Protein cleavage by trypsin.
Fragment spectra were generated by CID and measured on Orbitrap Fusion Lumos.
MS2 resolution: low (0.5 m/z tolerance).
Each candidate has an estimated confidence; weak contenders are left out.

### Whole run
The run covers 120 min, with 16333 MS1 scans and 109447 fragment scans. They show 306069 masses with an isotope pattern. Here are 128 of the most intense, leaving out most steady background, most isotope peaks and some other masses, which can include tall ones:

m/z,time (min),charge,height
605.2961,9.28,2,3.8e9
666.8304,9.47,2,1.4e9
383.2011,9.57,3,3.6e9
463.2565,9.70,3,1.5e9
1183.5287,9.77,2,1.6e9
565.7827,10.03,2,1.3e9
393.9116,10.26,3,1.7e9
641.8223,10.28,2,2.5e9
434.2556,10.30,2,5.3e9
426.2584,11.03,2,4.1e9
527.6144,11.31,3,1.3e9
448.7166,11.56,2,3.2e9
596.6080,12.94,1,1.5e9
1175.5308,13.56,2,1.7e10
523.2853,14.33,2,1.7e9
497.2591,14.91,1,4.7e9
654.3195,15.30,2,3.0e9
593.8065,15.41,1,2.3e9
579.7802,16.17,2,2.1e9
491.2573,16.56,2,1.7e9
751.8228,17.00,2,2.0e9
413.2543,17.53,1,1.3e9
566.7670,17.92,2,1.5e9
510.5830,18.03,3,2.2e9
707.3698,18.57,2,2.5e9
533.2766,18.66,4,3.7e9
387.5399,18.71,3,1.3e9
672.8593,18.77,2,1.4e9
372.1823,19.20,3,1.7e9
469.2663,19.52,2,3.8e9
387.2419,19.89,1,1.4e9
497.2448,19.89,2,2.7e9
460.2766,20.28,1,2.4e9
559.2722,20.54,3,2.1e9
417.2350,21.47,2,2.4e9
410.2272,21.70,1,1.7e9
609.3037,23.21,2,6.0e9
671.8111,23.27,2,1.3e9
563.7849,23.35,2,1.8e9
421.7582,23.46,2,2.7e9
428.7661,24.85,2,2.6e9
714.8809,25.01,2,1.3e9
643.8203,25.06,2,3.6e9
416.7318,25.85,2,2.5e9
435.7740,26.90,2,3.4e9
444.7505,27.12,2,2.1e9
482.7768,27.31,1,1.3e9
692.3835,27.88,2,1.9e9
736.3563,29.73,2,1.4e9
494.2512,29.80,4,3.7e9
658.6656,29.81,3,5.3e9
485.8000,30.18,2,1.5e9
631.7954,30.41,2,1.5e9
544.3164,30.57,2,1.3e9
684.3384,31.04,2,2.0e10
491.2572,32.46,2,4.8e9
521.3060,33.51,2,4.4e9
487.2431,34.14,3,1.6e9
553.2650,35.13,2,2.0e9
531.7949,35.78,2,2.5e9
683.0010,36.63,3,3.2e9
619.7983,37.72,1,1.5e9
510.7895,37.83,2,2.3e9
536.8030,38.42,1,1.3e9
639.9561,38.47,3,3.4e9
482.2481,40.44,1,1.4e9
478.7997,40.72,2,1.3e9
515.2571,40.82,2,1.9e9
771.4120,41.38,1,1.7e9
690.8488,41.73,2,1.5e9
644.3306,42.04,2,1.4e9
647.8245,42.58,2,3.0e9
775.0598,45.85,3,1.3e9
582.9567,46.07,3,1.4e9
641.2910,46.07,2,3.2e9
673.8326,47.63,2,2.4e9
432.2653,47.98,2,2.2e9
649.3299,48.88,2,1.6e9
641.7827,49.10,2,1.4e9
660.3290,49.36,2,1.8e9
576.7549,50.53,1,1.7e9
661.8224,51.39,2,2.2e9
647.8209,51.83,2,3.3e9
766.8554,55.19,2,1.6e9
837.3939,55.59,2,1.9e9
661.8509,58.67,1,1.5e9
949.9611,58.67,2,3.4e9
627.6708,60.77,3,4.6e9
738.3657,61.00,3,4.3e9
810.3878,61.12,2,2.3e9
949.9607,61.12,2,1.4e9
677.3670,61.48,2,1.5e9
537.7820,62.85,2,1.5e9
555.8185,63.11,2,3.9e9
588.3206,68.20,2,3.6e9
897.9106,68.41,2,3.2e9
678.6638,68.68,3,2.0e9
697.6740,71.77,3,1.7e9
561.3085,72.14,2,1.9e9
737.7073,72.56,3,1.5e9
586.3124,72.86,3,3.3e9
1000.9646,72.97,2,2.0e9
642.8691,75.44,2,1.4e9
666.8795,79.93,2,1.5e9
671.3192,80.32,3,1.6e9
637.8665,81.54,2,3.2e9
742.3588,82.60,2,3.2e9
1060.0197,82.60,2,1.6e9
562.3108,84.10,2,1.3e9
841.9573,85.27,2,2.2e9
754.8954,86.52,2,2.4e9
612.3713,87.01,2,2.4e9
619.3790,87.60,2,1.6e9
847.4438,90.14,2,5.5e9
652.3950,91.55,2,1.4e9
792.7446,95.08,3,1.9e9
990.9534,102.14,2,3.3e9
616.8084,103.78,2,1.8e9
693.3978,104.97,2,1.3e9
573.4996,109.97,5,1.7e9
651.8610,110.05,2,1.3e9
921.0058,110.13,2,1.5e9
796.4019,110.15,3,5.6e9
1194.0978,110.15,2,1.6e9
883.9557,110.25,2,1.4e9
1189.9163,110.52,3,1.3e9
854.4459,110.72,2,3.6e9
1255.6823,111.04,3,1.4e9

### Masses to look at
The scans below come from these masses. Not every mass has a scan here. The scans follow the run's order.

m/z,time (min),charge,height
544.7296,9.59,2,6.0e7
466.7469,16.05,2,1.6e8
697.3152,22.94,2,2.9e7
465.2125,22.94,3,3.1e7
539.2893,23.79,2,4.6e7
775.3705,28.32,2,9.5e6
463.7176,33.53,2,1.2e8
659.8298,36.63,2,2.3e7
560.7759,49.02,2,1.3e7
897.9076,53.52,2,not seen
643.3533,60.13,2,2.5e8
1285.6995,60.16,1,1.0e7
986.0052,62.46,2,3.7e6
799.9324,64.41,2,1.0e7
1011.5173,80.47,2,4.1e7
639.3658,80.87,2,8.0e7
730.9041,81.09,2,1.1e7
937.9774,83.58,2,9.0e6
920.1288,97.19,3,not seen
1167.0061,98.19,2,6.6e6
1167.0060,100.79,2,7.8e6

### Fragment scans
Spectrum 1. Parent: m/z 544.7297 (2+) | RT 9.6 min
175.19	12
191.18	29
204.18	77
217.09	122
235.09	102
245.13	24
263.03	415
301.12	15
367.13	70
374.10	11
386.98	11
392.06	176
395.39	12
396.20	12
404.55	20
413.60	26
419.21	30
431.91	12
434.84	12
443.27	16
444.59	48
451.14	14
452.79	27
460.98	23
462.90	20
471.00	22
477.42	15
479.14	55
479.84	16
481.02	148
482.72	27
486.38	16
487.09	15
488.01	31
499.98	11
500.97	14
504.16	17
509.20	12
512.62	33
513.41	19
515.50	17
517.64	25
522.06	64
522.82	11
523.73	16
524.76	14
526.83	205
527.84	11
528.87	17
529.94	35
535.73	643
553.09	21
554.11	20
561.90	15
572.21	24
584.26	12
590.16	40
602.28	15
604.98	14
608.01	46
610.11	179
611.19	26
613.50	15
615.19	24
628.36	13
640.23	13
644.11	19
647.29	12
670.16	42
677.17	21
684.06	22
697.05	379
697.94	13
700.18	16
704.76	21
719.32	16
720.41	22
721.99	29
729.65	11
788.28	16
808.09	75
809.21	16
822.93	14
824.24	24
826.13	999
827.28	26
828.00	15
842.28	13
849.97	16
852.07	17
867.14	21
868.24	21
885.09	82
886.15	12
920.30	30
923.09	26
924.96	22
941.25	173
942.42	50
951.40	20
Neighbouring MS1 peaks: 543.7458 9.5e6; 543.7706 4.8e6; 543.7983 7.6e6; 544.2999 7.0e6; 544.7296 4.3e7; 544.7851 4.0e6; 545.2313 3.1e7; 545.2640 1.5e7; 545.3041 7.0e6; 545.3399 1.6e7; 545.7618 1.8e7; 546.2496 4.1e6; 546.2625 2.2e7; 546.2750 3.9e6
What each peak is:
m/z 204.18: y2 +GK
m/z 367.13: y3 +Y
m/z 481.02: y4 +N
m/z 610.11: y5 +E
m/z 697.05: y6 +S
m/z 826.13: y7 +E
m/z 941.25: y8 +D
m/z 263.03: b2 +FD
m/z 392.06: b3 +E
m/z 479.14: b4 +S
m/z 608.01: b5 +E
m/z 885.09: b7 +NY
m/z 460.98: b4-H2O
m/z 590.16: b5-H2O
m/z 867.14: b7-H2O
m/z 235.09: a2
m/z 535.73: precursor-H2O^2
m/z 611.19: y5 13C
m/z 697.94: y6 13C
m/z 827.28: y7 13C
m/z 886.15: b7 13C
Proposed peptide: FDESENYGK - 99%

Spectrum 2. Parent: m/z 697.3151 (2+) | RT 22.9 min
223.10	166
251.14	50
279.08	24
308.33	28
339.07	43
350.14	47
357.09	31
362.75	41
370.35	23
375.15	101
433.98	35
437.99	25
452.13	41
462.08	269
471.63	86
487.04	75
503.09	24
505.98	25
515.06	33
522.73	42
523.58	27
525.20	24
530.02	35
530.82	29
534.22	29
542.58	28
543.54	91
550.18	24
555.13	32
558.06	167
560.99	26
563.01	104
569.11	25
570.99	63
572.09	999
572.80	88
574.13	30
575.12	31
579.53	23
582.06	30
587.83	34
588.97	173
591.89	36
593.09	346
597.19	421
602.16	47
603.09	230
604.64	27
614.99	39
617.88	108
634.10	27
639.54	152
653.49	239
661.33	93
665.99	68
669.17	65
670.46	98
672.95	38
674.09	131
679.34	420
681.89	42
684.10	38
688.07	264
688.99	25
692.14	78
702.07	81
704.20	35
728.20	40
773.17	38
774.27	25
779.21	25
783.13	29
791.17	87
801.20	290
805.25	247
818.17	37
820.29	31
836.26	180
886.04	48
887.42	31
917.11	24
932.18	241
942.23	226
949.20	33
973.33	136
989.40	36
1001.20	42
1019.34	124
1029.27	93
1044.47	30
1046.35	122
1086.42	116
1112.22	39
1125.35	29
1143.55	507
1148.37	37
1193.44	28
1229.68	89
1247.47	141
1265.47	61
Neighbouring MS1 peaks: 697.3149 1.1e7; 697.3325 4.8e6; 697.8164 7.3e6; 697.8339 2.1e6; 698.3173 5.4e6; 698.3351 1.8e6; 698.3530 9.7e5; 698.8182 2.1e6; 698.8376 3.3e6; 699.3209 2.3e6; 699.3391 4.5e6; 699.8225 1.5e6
What each peak is:
m/z 375.15: y2 +C(+125.05)K
m/z 462.08: y3 +S
m/z 593.09: y4 +M
m/z 692.14: y5 +V
m/z 805.25: y6 +I
m/z 942.23: y7 +H
m/z 471.63: y7^2
m/z 1029.27: y8 +S
m/z 1086.42: y9 +G
m/z 543.54: y9^2
m/z 1143.55: y10 +G
m/z 572.09: y10^2
m/z 251.14: b2 +SY
m/z 452.13: b5 +GGS
m/z 588.97: b6 +H
m/z 702.07: b7 +I
m/z 801.20: b8 +V
m/z 932.18: b9 +M
m/z 1019.34: b10 +S
m/z 1247.47: b11 +C(+125.05)
m/z 357.09: y2-H2O
m/z 575.12: y4-H2O
m/z 1125.35: y10-H2O
m/z 433.98: b5-H2O
m/z 684.10: b7-H2O
m/z 223.10: a2
m/z 674.09: y5-H2O or a7
m/z 688.07: precursor-H2O^2
Proposed peptide: SYGGSHIVMSC(+125.05)K - 99%

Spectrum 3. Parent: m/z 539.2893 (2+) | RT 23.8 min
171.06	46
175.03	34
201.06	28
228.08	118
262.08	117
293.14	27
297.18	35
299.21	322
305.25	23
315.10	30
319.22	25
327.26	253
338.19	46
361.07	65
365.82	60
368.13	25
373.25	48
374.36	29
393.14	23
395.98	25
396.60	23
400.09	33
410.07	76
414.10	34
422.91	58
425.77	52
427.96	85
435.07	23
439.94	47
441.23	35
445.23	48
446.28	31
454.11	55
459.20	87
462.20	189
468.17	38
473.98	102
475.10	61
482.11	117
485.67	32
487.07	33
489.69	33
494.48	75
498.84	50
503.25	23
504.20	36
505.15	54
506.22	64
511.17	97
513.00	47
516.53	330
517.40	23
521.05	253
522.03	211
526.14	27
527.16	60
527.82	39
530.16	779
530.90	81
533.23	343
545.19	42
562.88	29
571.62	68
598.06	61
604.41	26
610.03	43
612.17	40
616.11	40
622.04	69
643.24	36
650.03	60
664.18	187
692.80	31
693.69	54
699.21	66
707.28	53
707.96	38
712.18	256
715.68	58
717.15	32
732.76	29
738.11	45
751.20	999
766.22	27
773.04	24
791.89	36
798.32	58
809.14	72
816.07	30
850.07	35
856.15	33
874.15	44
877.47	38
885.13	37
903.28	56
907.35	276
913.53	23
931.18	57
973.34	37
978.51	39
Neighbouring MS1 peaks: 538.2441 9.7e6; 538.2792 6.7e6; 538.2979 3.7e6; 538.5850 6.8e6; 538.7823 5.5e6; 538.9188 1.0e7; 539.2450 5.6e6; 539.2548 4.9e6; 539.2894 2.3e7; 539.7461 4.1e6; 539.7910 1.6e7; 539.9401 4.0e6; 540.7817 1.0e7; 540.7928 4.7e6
What each peak is:
m/z 175.03: y1 +R
m/z 262.08: y2 +S
m/z 361.07: y3 +V
m/z 462.20: y4 +T
m/z 533.23: y5 +A
m/z 664.18: y6 +M
m/z 751.20: y7 +S
m/z 907.35: y9 +GV
m/z 978.51: y10 +A
m/z 171.06: b2 +VA
m/z 228.08: b3 +G
m/z 327.26: b4 +V
m/z 414.10: b5 +S
m/z 545.19: b6 +M
m/z 527.16: b6-H2O
m/z 798.32: b9-H2O
m/z 299.21: a4
m/z 530.16: precursor-H2O^2
Proposed peptide: VAGVSMATVSR - 99%

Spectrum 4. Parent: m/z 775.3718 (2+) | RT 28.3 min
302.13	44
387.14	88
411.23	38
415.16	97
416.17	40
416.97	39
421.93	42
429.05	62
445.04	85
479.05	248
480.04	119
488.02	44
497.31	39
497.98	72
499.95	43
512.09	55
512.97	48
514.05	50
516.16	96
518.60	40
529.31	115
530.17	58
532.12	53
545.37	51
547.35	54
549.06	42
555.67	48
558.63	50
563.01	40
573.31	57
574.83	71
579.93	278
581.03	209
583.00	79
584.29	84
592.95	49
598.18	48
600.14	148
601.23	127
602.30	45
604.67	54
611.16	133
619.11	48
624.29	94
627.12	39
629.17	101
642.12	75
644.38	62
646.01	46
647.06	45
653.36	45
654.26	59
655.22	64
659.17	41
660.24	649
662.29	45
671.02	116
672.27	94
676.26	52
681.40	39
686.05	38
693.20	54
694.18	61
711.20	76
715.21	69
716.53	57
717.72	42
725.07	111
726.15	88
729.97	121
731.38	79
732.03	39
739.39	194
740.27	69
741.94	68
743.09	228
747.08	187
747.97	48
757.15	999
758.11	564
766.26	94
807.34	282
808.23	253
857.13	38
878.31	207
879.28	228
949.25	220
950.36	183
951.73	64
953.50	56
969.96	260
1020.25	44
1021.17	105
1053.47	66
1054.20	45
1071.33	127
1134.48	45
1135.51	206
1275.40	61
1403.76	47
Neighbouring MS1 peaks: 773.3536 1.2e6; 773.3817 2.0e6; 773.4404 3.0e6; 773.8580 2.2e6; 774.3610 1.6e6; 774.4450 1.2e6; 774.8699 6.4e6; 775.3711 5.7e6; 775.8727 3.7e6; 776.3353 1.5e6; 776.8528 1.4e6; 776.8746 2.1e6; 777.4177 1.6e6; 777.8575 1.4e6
What each peak is: -
Proposed peptide: unidentified

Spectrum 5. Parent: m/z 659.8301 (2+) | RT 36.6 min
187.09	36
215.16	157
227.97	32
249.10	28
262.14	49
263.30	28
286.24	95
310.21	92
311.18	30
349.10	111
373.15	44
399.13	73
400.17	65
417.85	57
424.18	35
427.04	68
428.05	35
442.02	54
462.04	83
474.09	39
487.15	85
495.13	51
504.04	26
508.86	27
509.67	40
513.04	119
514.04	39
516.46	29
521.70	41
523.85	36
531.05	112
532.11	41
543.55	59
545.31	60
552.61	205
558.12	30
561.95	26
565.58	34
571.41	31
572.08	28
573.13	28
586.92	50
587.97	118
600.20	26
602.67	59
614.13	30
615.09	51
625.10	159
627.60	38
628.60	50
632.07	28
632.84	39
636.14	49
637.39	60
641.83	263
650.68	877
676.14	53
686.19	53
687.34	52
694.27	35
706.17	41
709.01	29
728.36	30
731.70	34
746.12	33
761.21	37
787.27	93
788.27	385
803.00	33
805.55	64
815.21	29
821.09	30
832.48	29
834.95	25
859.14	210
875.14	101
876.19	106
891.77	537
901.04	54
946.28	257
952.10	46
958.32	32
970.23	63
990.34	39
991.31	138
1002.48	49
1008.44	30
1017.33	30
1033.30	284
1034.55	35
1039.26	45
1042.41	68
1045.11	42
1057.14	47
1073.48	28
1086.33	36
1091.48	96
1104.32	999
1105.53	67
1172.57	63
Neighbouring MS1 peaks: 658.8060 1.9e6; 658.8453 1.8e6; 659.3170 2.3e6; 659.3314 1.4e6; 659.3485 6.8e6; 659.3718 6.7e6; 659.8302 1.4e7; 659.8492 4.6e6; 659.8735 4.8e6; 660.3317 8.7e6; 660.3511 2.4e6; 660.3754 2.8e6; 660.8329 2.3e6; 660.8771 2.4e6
What each peak is:
m/z 349.10: y3 +SDK
m/z 462.04: y4 +L
m/z 625.10: y5 +Y
m/z 788.27: y6 +Y
m/z 859.14: y7 +A
m/z 946.28: y8 +S
m/z 1033.30: y9 +S
m/z 1104.32: y10 +A
m/z 552.61: y10^2
m/z 215.16: b2 +TL
m/z 286.24: b3 +A
m/z 373.15: b4 +S
m/z 531.05: b6 +SA
m/z 694.27: b7 +Y
m/z 970.23: b9 +YL
m/z 1086.33: y10-H2O
m/z 442.02: b5-H2O
m/z 513.04: b6-H2O
m/z 676.14: b7-H2O
m/z 1039.26: b10-H2O
m/z 650.68: precursor-H2O^2
m/z 514.04: b6-H2O 13C
m/z 532.11: b6 13C
Proposed peptide: TLASSAYYLSDK - 99%

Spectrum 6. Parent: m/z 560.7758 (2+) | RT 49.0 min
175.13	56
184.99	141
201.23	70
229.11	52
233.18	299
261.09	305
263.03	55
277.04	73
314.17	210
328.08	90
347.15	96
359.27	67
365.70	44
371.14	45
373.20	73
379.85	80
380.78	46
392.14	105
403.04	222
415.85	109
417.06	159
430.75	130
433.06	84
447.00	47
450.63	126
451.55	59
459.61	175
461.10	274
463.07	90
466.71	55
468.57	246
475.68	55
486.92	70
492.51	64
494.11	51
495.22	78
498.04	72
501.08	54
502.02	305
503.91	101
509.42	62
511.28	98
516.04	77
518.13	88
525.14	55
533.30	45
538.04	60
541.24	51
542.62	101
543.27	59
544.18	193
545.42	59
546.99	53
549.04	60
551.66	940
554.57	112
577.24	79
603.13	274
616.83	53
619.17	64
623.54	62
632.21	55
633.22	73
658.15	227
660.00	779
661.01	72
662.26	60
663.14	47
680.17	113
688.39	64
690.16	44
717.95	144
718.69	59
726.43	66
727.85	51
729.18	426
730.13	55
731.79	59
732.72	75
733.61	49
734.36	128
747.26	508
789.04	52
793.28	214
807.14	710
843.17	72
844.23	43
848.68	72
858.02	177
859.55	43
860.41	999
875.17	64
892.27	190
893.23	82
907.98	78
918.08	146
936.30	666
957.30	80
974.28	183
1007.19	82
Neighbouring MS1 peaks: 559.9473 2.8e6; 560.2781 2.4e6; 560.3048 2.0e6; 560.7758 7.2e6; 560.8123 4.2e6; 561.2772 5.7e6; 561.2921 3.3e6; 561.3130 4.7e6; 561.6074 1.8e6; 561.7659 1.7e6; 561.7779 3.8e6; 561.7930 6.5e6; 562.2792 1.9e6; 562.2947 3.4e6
What each peak is:
m/z 175.13: y1 +R
m/z 403.04: y2 +C(+125.05)
m/z 502.02: y3 +V
m/z 603.13: y4 +T
m/z 660.00: y5 +G
m/z 807.14: y6 +F
m/z 936.30: y7 +E
m/z 468.57: y7^2
m/z 1007.19: y8 +A
m/z 184.99: b2 +IA
m/z 314.17: b3 +E
m/z 461.10: b4 +F
m/z 518.13: b5 +G
m/z 619.17: b6 +T
m/z 551.66: precursor-H2O^2
m/z 661.01: y5 13C
Proposed peptide: IAEFGTVC(+125.05)R - 99%

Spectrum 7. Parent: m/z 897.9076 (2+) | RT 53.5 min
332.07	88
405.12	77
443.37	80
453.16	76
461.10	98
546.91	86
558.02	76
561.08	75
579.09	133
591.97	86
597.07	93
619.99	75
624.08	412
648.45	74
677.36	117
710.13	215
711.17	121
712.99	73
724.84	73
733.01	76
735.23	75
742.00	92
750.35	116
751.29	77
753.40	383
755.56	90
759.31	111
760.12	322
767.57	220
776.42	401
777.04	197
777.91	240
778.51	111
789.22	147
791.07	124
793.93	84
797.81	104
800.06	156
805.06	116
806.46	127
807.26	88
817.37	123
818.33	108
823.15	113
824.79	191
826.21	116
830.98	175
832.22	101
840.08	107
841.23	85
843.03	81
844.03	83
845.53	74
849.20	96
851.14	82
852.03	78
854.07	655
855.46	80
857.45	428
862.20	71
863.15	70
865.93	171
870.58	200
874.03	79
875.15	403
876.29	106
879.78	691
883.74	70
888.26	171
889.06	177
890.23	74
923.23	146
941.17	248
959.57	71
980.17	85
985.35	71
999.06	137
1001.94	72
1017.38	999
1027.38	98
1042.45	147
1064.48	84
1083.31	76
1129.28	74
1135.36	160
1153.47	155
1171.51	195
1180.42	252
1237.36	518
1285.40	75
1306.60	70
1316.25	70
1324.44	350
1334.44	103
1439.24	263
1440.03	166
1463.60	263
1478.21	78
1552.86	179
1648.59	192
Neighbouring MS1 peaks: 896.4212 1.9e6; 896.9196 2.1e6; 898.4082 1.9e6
What each peak is:
m/z 332.07: y3 +GQK
m/z 461.10: y4 +E
m/z 624.08: y5 +Y
m/z 753.40: y6 +E
m/z 854.07: y7 +T
m/z 1017.38: y8 +Y
m/z 1180.42: y9 +Y
m/z 1237.36: y10 +G
m/z 1324.44: y11 +S
m/z 1439.24: y12 +D
m/z 777.04: y13^2 +L
m/z 558.02: b5
m/z 941.17: b8 +GYY
m/z 1042.45: b9 +T
m/z 1171.51: b10 +E
m/z 1334.44: b11 +Y
m/z 1463.60: b12 +E
m/z 1648.59: b14 +GQ
m/z 735.23: y6-H2O
m/z 453.16: b4-H2O
m/z 597.07: b6-H2O
m/z 760.12: b7-H2O
m/z 923.23: b8-H2O
m/z 1153.47: b10-H2O
m/z 889.06: precursor-H2O^2
Proposed peptide: EILDSGYYTEYEGQK - 99%

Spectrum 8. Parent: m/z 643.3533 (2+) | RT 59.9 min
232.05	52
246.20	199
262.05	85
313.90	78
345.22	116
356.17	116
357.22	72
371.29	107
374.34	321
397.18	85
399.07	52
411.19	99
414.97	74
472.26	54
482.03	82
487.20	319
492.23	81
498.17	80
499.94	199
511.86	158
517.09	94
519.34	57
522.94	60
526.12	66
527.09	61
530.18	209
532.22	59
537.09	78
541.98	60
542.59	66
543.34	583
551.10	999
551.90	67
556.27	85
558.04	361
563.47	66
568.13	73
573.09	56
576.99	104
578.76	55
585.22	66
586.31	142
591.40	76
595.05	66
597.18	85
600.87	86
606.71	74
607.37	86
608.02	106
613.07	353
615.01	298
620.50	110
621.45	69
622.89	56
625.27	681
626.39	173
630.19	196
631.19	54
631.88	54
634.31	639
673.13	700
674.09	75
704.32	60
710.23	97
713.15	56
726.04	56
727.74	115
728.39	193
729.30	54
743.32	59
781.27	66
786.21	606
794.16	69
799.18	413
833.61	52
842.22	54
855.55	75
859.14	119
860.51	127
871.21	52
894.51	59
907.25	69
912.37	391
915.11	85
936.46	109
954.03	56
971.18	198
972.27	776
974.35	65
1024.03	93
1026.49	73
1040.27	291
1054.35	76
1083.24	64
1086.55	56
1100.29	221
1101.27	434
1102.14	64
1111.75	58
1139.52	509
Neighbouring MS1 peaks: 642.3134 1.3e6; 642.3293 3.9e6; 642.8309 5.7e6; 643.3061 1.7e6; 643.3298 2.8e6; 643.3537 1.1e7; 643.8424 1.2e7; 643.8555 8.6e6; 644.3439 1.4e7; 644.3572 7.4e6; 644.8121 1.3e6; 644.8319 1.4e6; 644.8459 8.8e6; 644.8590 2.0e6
What each peak is:
m/z 487.20: y4
m/z 558.04: y5 +A
m/z 673.13: y6 +D
m/z 786.21: y7 +L
m/z 915.11: y8 +E
m/z 972.27: y9 +G
m/z 1101.27: y10 +E
m/z 551.10: y10^2
m/z 313.90: b3 +AIE
m/z 499.94: b5 +GE
m/z 613.07: b6 +L
m/z 799.18: b8 +DA
m/z 912.37: b9 +L
m/z 1040.27: b10 +Q
m/z 1139.52: b11 +V
m/z 1083.24: y10-H2O
m/z 482.03: b5-H2O
m/z 595.05: b6-H2O
m/z 710.23: b7-H2O
m/z 781.27: b8-H2O
m/z 634.31: precursor-H2O^2
m/z 674.09: y6 13C
m/z 1102.14: y10 13C
Proposed peptide: AIEGELDALQVK - 99%

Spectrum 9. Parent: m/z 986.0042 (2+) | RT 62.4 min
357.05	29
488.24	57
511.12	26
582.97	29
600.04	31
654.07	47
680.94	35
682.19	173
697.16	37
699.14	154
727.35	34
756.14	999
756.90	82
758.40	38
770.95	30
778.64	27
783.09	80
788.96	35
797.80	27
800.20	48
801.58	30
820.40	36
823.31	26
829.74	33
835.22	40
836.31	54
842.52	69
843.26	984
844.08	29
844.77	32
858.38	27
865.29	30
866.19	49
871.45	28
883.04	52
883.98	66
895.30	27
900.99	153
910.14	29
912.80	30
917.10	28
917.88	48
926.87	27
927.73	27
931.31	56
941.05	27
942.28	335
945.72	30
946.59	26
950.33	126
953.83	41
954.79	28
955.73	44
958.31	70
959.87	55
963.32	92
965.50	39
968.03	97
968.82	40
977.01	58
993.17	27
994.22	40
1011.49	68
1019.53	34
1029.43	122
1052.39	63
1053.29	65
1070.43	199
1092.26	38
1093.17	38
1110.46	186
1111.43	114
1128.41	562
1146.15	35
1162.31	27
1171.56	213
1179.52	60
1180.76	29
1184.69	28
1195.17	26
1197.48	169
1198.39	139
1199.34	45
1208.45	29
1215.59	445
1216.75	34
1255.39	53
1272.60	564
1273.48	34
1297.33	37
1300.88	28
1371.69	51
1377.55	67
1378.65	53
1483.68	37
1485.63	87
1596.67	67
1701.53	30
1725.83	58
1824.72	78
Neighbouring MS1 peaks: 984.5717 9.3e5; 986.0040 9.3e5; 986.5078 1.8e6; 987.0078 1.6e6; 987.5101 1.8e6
What each peak is:
m/z 488.24: y4
m/z 756.14: y7 +PGN
m/z 843.26: y8 +S
m/z 942.28: y9 +V
m/z 1070.43: y10 +Q
m/z 1171.56: y11 +T
m/z 1272.60: y12 +T
m/z 1371.69: y13 +V
m/z 1485.63: y14 +N
m/z 900.99: y17^2 +EGE
m/z 600.04: b6
m/z 699.14: b7 +V
m/z 800.20: b8 +T
m/z 1029.43: b10 +TQ
m/z 1128.41: b11 +V
m/z 1215.59: b12 +S
m/z 1483.68: b15 +PGN
m/z 1725.83: b17 +LE
m/z 1824.72: b18 +V
m/z 1052.39: y10-H2O
m/z 582.97: b6-NH3
m/z 682.19: b7-NH3
m/z 783.09: b8-NH3
m/z 1110.46: b11-H2O
m/z 1197.48: b12-H2O
m/z 844.08: y8 13C
m/z 1216.75: b12 13C
m/z 1273.48: y12 13C
Proposed peptide: GLEGENVTTQVSPGNLEVK - 99%

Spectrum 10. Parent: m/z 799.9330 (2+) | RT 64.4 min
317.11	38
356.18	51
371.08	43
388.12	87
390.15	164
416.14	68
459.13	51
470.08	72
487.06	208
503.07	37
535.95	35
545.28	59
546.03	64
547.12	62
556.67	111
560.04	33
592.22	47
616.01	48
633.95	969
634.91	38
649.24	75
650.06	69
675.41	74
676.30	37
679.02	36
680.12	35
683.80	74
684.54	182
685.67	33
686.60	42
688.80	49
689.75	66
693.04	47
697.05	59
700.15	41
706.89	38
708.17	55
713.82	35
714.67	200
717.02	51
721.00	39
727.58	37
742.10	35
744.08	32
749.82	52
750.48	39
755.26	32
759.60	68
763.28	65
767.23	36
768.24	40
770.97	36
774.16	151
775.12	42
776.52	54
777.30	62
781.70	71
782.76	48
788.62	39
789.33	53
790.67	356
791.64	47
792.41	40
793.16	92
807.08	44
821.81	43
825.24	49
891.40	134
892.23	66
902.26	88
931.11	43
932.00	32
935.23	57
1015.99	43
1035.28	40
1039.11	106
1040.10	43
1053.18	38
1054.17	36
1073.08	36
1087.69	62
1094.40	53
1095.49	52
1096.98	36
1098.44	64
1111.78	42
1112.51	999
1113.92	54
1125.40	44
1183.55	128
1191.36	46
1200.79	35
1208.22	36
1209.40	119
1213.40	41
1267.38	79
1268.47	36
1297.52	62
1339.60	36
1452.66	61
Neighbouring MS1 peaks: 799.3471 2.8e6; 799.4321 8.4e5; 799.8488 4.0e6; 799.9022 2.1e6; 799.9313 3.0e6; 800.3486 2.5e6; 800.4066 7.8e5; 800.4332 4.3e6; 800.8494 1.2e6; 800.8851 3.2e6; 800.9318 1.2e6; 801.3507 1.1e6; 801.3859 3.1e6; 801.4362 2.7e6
What each peak is:
m/z 545.28: y5
m/z 774.16: y8 +GTA
m/z 902.26: y9 +Q
m/z 1112.51: y11 +PI
m/z 556.67: y11^2
m/z 1183.55: y12 +A
m/z 1297.52: y13 +N
m/z 714.67: y14^2 +M
m/z 416.14: b4
m/z 487.06: b5 +A
m/z 825.24: b8 +PIQ
m/z 1125.40: b12
m/z 1339.60: b14 +DV
m/z 1452.66: b15 +I
m/z 1094.40: y11-H2O
m/z 470.08: b5-NH3
m/z 388.12: a4
m/z 459.13: a5
m/z 790.67: precursor-H2O^2
m/z 775.12: y8 13C
Proposed peptide: VAMNAPIQGTAADVIK - 99%

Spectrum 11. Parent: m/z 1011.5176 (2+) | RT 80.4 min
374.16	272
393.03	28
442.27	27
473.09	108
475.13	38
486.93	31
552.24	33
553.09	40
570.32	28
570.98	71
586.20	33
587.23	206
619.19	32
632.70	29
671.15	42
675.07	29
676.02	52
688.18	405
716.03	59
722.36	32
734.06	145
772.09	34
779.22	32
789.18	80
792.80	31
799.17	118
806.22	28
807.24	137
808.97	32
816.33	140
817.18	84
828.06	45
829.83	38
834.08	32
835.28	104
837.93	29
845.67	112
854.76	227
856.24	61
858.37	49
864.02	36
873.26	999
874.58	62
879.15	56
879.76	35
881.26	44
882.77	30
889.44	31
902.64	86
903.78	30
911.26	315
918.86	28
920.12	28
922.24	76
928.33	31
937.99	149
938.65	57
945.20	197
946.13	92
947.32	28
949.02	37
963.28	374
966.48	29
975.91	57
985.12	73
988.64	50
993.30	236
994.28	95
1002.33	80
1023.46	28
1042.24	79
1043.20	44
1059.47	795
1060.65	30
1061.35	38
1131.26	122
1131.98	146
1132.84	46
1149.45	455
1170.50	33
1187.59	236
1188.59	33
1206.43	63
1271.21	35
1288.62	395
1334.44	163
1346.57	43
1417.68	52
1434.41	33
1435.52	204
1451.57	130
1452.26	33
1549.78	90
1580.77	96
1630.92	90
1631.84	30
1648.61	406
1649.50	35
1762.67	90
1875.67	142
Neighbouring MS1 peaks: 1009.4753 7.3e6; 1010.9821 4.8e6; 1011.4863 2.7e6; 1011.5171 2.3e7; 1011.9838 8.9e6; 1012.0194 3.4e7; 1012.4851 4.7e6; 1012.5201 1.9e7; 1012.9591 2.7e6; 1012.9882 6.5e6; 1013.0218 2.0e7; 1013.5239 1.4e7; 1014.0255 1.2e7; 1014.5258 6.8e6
What each peak is:
m/z 374.16: y3 +NLK
m/z 473.09: y4 +V
m/z 587.23: y5 +N
m/z 688.18: y6 +T
m/z 816.33: y7 +Q
m/z 873.26: y8 +G
m/z 1059.47: y9 +W
m/z 1187.59: y10 +Q
m/z 1288.62: y11 +T
m/z 1451.57: y12 +Y
m/z 1580.77: y13 +E
m/z 854.76: y14^2 +Q
m/z 911.26: y15^2 +L
m/z 442.27: b4
m/z 570.98: b5 +E
m/z 734.06: b6 +Y
m/z 835.28: b7 +T
m/z 963.28: b8 +Q
m/z 1149.45: b9 +W
m/z 1206.43: b10 +G
m/z 1334.44: b11 +Q
m/z 1435.52: b12 +T
m/z 1549.78: b13 +N
m/z 1648.61: b14 +V
m/z 1762.67: b15 +N
m/z 1875.67: b16 +L
m/z 570.32: y5-NH3
m/z 671.15: y6-NH3
m/z 799.17: y7-NH3
m/z 856.24: y8-NH3
m/z 1170.50: y10-NH3
m/z 553.09: b5-H2O
m/z 945.20: b8-H2O
m/z 1131.26: b9-H2O
m/z 807.24: a7
m/z 1002.33: precursor-H2O^2
m/z 946.13: b8-H2O 13C
m/z 1060.65: y9 13C
m/z 1188.59: y10 13C
m/z 1649.50: b14 13C
Proposed peptide: TVLQEYTQWGQTNVNLK - 99%

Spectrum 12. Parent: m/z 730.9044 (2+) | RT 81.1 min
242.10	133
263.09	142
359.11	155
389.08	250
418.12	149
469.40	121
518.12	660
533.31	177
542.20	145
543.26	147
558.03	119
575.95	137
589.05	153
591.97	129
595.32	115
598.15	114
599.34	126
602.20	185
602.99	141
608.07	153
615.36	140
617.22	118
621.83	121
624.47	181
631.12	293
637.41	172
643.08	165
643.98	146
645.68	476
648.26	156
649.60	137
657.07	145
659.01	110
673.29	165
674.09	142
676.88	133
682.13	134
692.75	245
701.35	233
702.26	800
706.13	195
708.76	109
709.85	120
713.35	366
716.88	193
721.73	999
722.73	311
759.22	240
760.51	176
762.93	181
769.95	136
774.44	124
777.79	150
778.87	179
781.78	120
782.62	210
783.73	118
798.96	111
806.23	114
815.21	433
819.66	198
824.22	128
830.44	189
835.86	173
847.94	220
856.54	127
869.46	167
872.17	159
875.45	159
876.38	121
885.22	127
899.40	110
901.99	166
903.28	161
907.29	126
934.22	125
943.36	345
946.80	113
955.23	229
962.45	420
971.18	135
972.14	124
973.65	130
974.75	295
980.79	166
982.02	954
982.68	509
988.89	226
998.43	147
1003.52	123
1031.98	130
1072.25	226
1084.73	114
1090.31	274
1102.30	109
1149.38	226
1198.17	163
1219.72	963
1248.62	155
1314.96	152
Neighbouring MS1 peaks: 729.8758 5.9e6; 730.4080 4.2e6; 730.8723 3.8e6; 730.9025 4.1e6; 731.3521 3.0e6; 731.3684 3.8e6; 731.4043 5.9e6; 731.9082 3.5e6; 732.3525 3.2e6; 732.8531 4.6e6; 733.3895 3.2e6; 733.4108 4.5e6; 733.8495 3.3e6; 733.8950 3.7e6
What each peak is:
m/z 389.08: y3 +IEK
m/z 518.12: y4 +E
m/z 631.12: y5 +I
m/z 702.26: y6 +A
m/z 815.21: y7 +L
m/z 962.45: y8 +F
m/z 1090.31: y9 +Q
m/z 1219.72: y10 +E
m/z 242.10: b2 +IQ
m/z 759.22: b6
m/z 943.36: b8 +AI
m/z 721.73: precursor-H2O^2
Proposed peptide: IQEQFLAIEIEK - 95%

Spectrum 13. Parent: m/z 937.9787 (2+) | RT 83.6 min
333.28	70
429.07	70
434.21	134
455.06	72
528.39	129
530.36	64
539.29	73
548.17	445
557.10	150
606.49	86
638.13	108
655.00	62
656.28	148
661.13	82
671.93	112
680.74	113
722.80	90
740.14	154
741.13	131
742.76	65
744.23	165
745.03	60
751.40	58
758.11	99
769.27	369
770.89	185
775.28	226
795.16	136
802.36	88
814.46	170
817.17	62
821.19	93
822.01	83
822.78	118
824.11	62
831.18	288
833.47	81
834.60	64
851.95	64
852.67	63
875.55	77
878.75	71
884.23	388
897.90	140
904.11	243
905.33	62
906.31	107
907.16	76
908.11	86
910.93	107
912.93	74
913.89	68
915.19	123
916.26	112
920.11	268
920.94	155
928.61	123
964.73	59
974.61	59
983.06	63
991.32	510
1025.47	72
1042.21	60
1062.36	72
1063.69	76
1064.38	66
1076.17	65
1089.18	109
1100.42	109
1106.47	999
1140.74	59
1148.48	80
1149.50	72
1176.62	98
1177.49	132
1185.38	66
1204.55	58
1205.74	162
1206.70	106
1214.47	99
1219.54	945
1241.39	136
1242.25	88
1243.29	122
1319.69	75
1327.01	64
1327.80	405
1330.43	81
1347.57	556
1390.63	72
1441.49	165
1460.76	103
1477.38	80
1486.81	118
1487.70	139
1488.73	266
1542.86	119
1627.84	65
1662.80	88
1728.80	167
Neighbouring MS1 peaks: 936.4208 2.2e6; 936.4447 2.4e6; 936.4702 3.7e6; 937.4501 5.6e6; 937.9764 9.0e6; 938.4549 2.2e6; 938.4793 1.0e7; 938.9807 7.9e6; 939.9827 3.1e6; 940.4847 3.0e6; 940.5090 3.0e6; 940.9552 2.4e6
What each peak is:
m/z 333.28: y2 +WK
m/z 434.21: y3 +T
m/z 548.17: y4 +N
m/z 661.13: y5 +I
m/z 775.28: y6 +N
m/z 904.11: y7 +E
m/z 991.32: y8 +S
m/z 1106.47: y9 +D
m/z 1219.54: y10 +L
m/z 1347.57: y11 +Q
m/z 1460.76: y12 +L
m/z 1662.80: y14 +DS
m/z 528.39: b5
m/z 656.28: b6 +Q
m/z 769.27: b7 +L
m/z 884.23: b8 +D
m/z 1100.42: b10 +SE
m/z 1214.47: b11 +N
m/z 1327.80: b12 +I
m/z 1441.49: b13 +N
m/z 1728.80: b15 +TW
m/z 1330.43: y11-NH3
m/z 638.13: b6-H2O
m/z 751.40: b7-H2O
Proposed peptide: LVDSLQLDSENINTWK - 99%

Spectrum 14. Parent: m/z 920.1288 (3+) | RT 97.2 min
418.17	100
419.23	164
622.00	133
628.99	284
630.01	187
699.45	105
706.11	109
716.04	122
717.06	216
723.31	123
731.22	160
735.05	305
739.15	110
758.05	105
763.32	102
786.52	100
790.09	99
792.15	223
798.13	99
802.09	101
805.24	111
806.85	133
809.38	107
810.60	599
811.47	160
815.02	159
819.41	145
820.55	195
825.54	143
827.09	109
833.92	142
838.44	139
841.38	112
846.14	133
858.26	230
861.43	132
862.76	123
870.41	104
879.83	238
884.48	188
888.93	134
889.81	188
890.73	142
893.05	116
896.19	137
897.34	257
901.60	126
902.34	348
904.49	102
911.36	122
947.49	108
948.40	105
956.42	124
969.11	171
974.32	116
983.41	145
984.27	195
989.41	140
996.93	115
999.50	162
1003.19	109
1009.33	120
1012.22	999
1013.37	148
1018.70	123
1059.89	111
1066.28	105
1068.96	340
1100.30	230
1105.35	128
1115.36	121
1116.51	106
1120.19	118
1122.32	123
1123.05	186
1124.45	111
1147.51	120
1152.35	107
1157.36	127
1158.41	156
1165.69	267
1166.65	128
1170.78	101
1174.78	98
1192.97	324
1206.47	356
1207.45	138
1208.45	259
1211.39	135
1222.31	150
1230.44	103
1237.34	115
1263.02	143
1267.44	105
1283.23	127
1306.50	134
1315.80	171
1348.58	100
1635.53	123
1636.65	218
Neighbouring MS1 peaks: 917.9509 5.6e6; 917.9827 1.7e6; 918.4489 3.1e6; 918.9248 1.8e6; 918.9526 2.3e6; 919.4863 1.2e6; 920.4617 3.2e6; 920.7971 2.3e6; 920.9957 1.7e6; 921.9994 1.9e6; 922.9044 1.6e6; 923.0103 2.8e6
What each peak is:
m/z 418.17: y4
m/z 809.38: y7 +PYM
m/z 956.42: y8 +F
m/z 1012.22: y18^2
m/z 1068.96: y19^2 +L
m/z 1230.44: y22^2 +EGH
m/z 622.00: b6
m/z 735.05: b7 +L
m/z 792.15: b8 +G
m/z 902.34: b17^2
m/z 1105.35: b20^2 +FPY
m/z 1170.78: b21^2 +M
m/z 1206.47: b22^2 +A
m/z 1263.02: b23^2 +L
m/z 1306.50: b24^2 +S
m/z 820.55: y14^2 or y22^3
Proposed peptide: GQLEGHLGPETPLAMDRFPYMALSK - 99%

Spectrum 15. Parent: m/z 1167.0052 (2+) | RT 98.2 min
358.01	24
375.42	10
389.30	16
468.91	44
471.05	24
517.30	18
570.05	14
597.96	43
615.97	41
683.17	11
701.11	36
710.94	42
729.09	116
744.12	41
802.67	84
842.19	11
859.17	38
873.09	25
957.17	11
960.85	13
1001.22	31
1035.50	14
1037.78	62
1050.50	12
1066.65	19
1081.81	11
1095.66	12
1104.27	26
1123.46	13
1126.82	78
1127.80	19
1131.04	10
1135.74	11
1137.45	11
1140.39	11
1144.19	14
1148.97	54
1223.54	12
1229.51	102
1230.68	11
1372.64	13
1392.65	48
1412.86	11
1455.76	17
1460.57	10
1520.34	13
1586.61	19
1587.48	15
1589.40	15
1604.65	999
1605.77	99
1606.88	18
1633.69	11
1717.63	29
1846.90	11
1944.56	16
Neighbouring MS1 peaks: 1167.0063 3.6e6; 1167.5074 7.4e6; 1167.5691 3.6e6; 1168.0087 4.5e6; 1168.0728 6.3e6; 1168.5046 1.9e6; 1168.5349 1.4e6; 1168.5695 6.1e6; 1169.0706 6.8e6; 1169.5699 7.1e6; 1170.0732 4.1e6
What each peak is:
m/z 744.12: y6
m/z 873.09: y7 +E
m/z 1001.22: y8 +Q
m/z 1229.51: y9 +C(+125.05)
m/z 1392.65: y10 +Y
m/z 1604.65: y12 +PD
m/z 802.67: y12^2
m/z 1717.63: y13 +I
m/z 859.17: y13^2
m/z 1037.78: y15^2 +C(+125.05)E
m/z 615.97: b4
m/z 729.09: b5 +I
m/z 1104.27: b8 +PDY
m/z 468.91: b3-H2O
m/z 597.96: b4-H2O
m/z 710.94: b5-H2O
m/z 701.11: a5
m/z 1230.68: y9 13C
m/z 1605.77: y12 13C
Proposed peptide: EEC(+125.05)EIPDYC(+125.05)QENLQTLR - 99%

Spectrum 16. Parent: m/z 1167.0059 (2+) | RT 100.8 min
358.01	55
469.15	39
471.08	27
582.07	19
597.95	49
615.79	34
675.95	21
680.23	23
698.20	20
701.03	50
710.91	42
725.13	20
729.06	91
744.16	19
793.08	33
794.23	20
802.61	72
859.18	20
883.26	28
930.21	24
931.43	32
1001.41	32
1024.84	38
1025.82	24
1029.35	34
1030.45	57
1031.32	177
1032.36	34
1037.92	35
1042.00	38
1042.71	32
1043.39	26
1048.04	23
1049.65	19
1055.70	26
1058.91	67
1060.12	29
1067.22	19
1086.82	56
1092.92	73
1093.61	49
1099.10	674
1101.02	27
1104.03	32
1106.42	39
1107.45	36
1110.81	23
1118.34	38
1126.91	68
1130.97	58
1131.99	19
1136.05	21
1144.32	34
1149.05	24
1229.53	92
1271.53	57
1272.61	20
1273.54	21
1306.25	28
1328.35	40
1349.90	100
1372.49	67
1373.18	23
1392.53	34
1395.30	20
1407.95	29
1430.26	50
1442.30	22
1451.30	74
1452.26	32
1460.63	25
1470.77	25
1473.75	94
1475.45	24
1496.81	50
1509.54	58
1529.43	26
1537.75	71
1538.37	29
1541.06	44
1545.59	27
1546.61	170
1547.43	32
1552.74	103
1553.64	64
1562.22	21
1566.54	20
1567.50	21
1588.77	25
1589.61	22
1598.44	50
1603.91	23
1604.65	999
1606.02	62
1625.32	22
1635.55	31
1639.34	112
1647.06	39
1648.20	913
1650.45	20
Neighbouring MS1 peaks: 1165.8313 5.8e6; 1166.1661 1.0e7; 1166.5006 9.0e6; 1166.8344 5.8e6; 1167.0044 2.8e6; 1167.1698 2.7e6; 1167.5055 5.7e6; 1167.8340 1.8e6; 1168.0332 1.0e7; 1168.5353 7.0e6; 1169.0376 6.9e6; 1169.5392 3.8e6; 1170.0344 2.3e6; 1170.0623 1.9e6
The same precursor as scan 15, but 3 min later. Recurring here: that scan's b5, y8, y9, y10 and y12.
What each peak is:
m/z 1001.41: y8
m/z 1229.53: y9 +C(+125.05)
m/z 1392.53: y10 +Y
m/z 1604.65: y12 +PD
m/z 729.06: b5
m/z 1460.63: b10
m/z 469.15: b3-H2O
Proposed peptide: EEC(+125.05)EIPDYC(+125.05)QENLQTLR - 99%

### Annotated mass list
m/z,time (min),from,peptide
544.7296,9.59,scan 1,FDESENYGK
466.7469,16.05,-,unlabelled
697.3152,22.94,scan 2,SYGGSHIVMSC(+125.05)K
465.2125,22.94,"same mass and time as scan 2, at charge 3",SYGGSHIVMSC(+125.05)K
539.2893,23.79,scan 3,VAGVSMATVSR
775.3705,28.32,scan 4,unlabelled
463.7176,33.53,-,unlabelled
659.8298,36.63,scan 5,TLASSAYYLSDK
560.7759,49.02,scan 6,IAEFGTVC(+125.05)R
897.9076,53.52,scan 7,EILDSGYYTEYEGQK
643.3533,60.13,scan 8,AIEGELDALQVK
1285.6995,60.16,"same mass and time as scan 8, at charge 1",AIEGELDALQVK
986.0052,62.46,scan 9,GLEGENVTTQVSPGNLEVK
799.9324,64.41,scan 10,VAMNAPIQGTAADVIK
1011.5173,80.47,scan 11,TVLQEYTQWGQTNVNLK
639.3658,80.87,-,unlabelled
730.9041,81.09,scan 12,IQEQFLAIEIEK
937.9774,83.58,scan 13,LVDSLQLDSENINTWK
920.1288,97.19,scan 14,GQLEGHLGPETPLAMDRFPYMALSK
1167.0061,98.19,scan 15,EEC(+125.05)EIPDYC(+125.05)QENLQTLR
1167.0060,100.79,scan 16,EEC(+125.05)EIPDYC(+125.05)QENLQTLR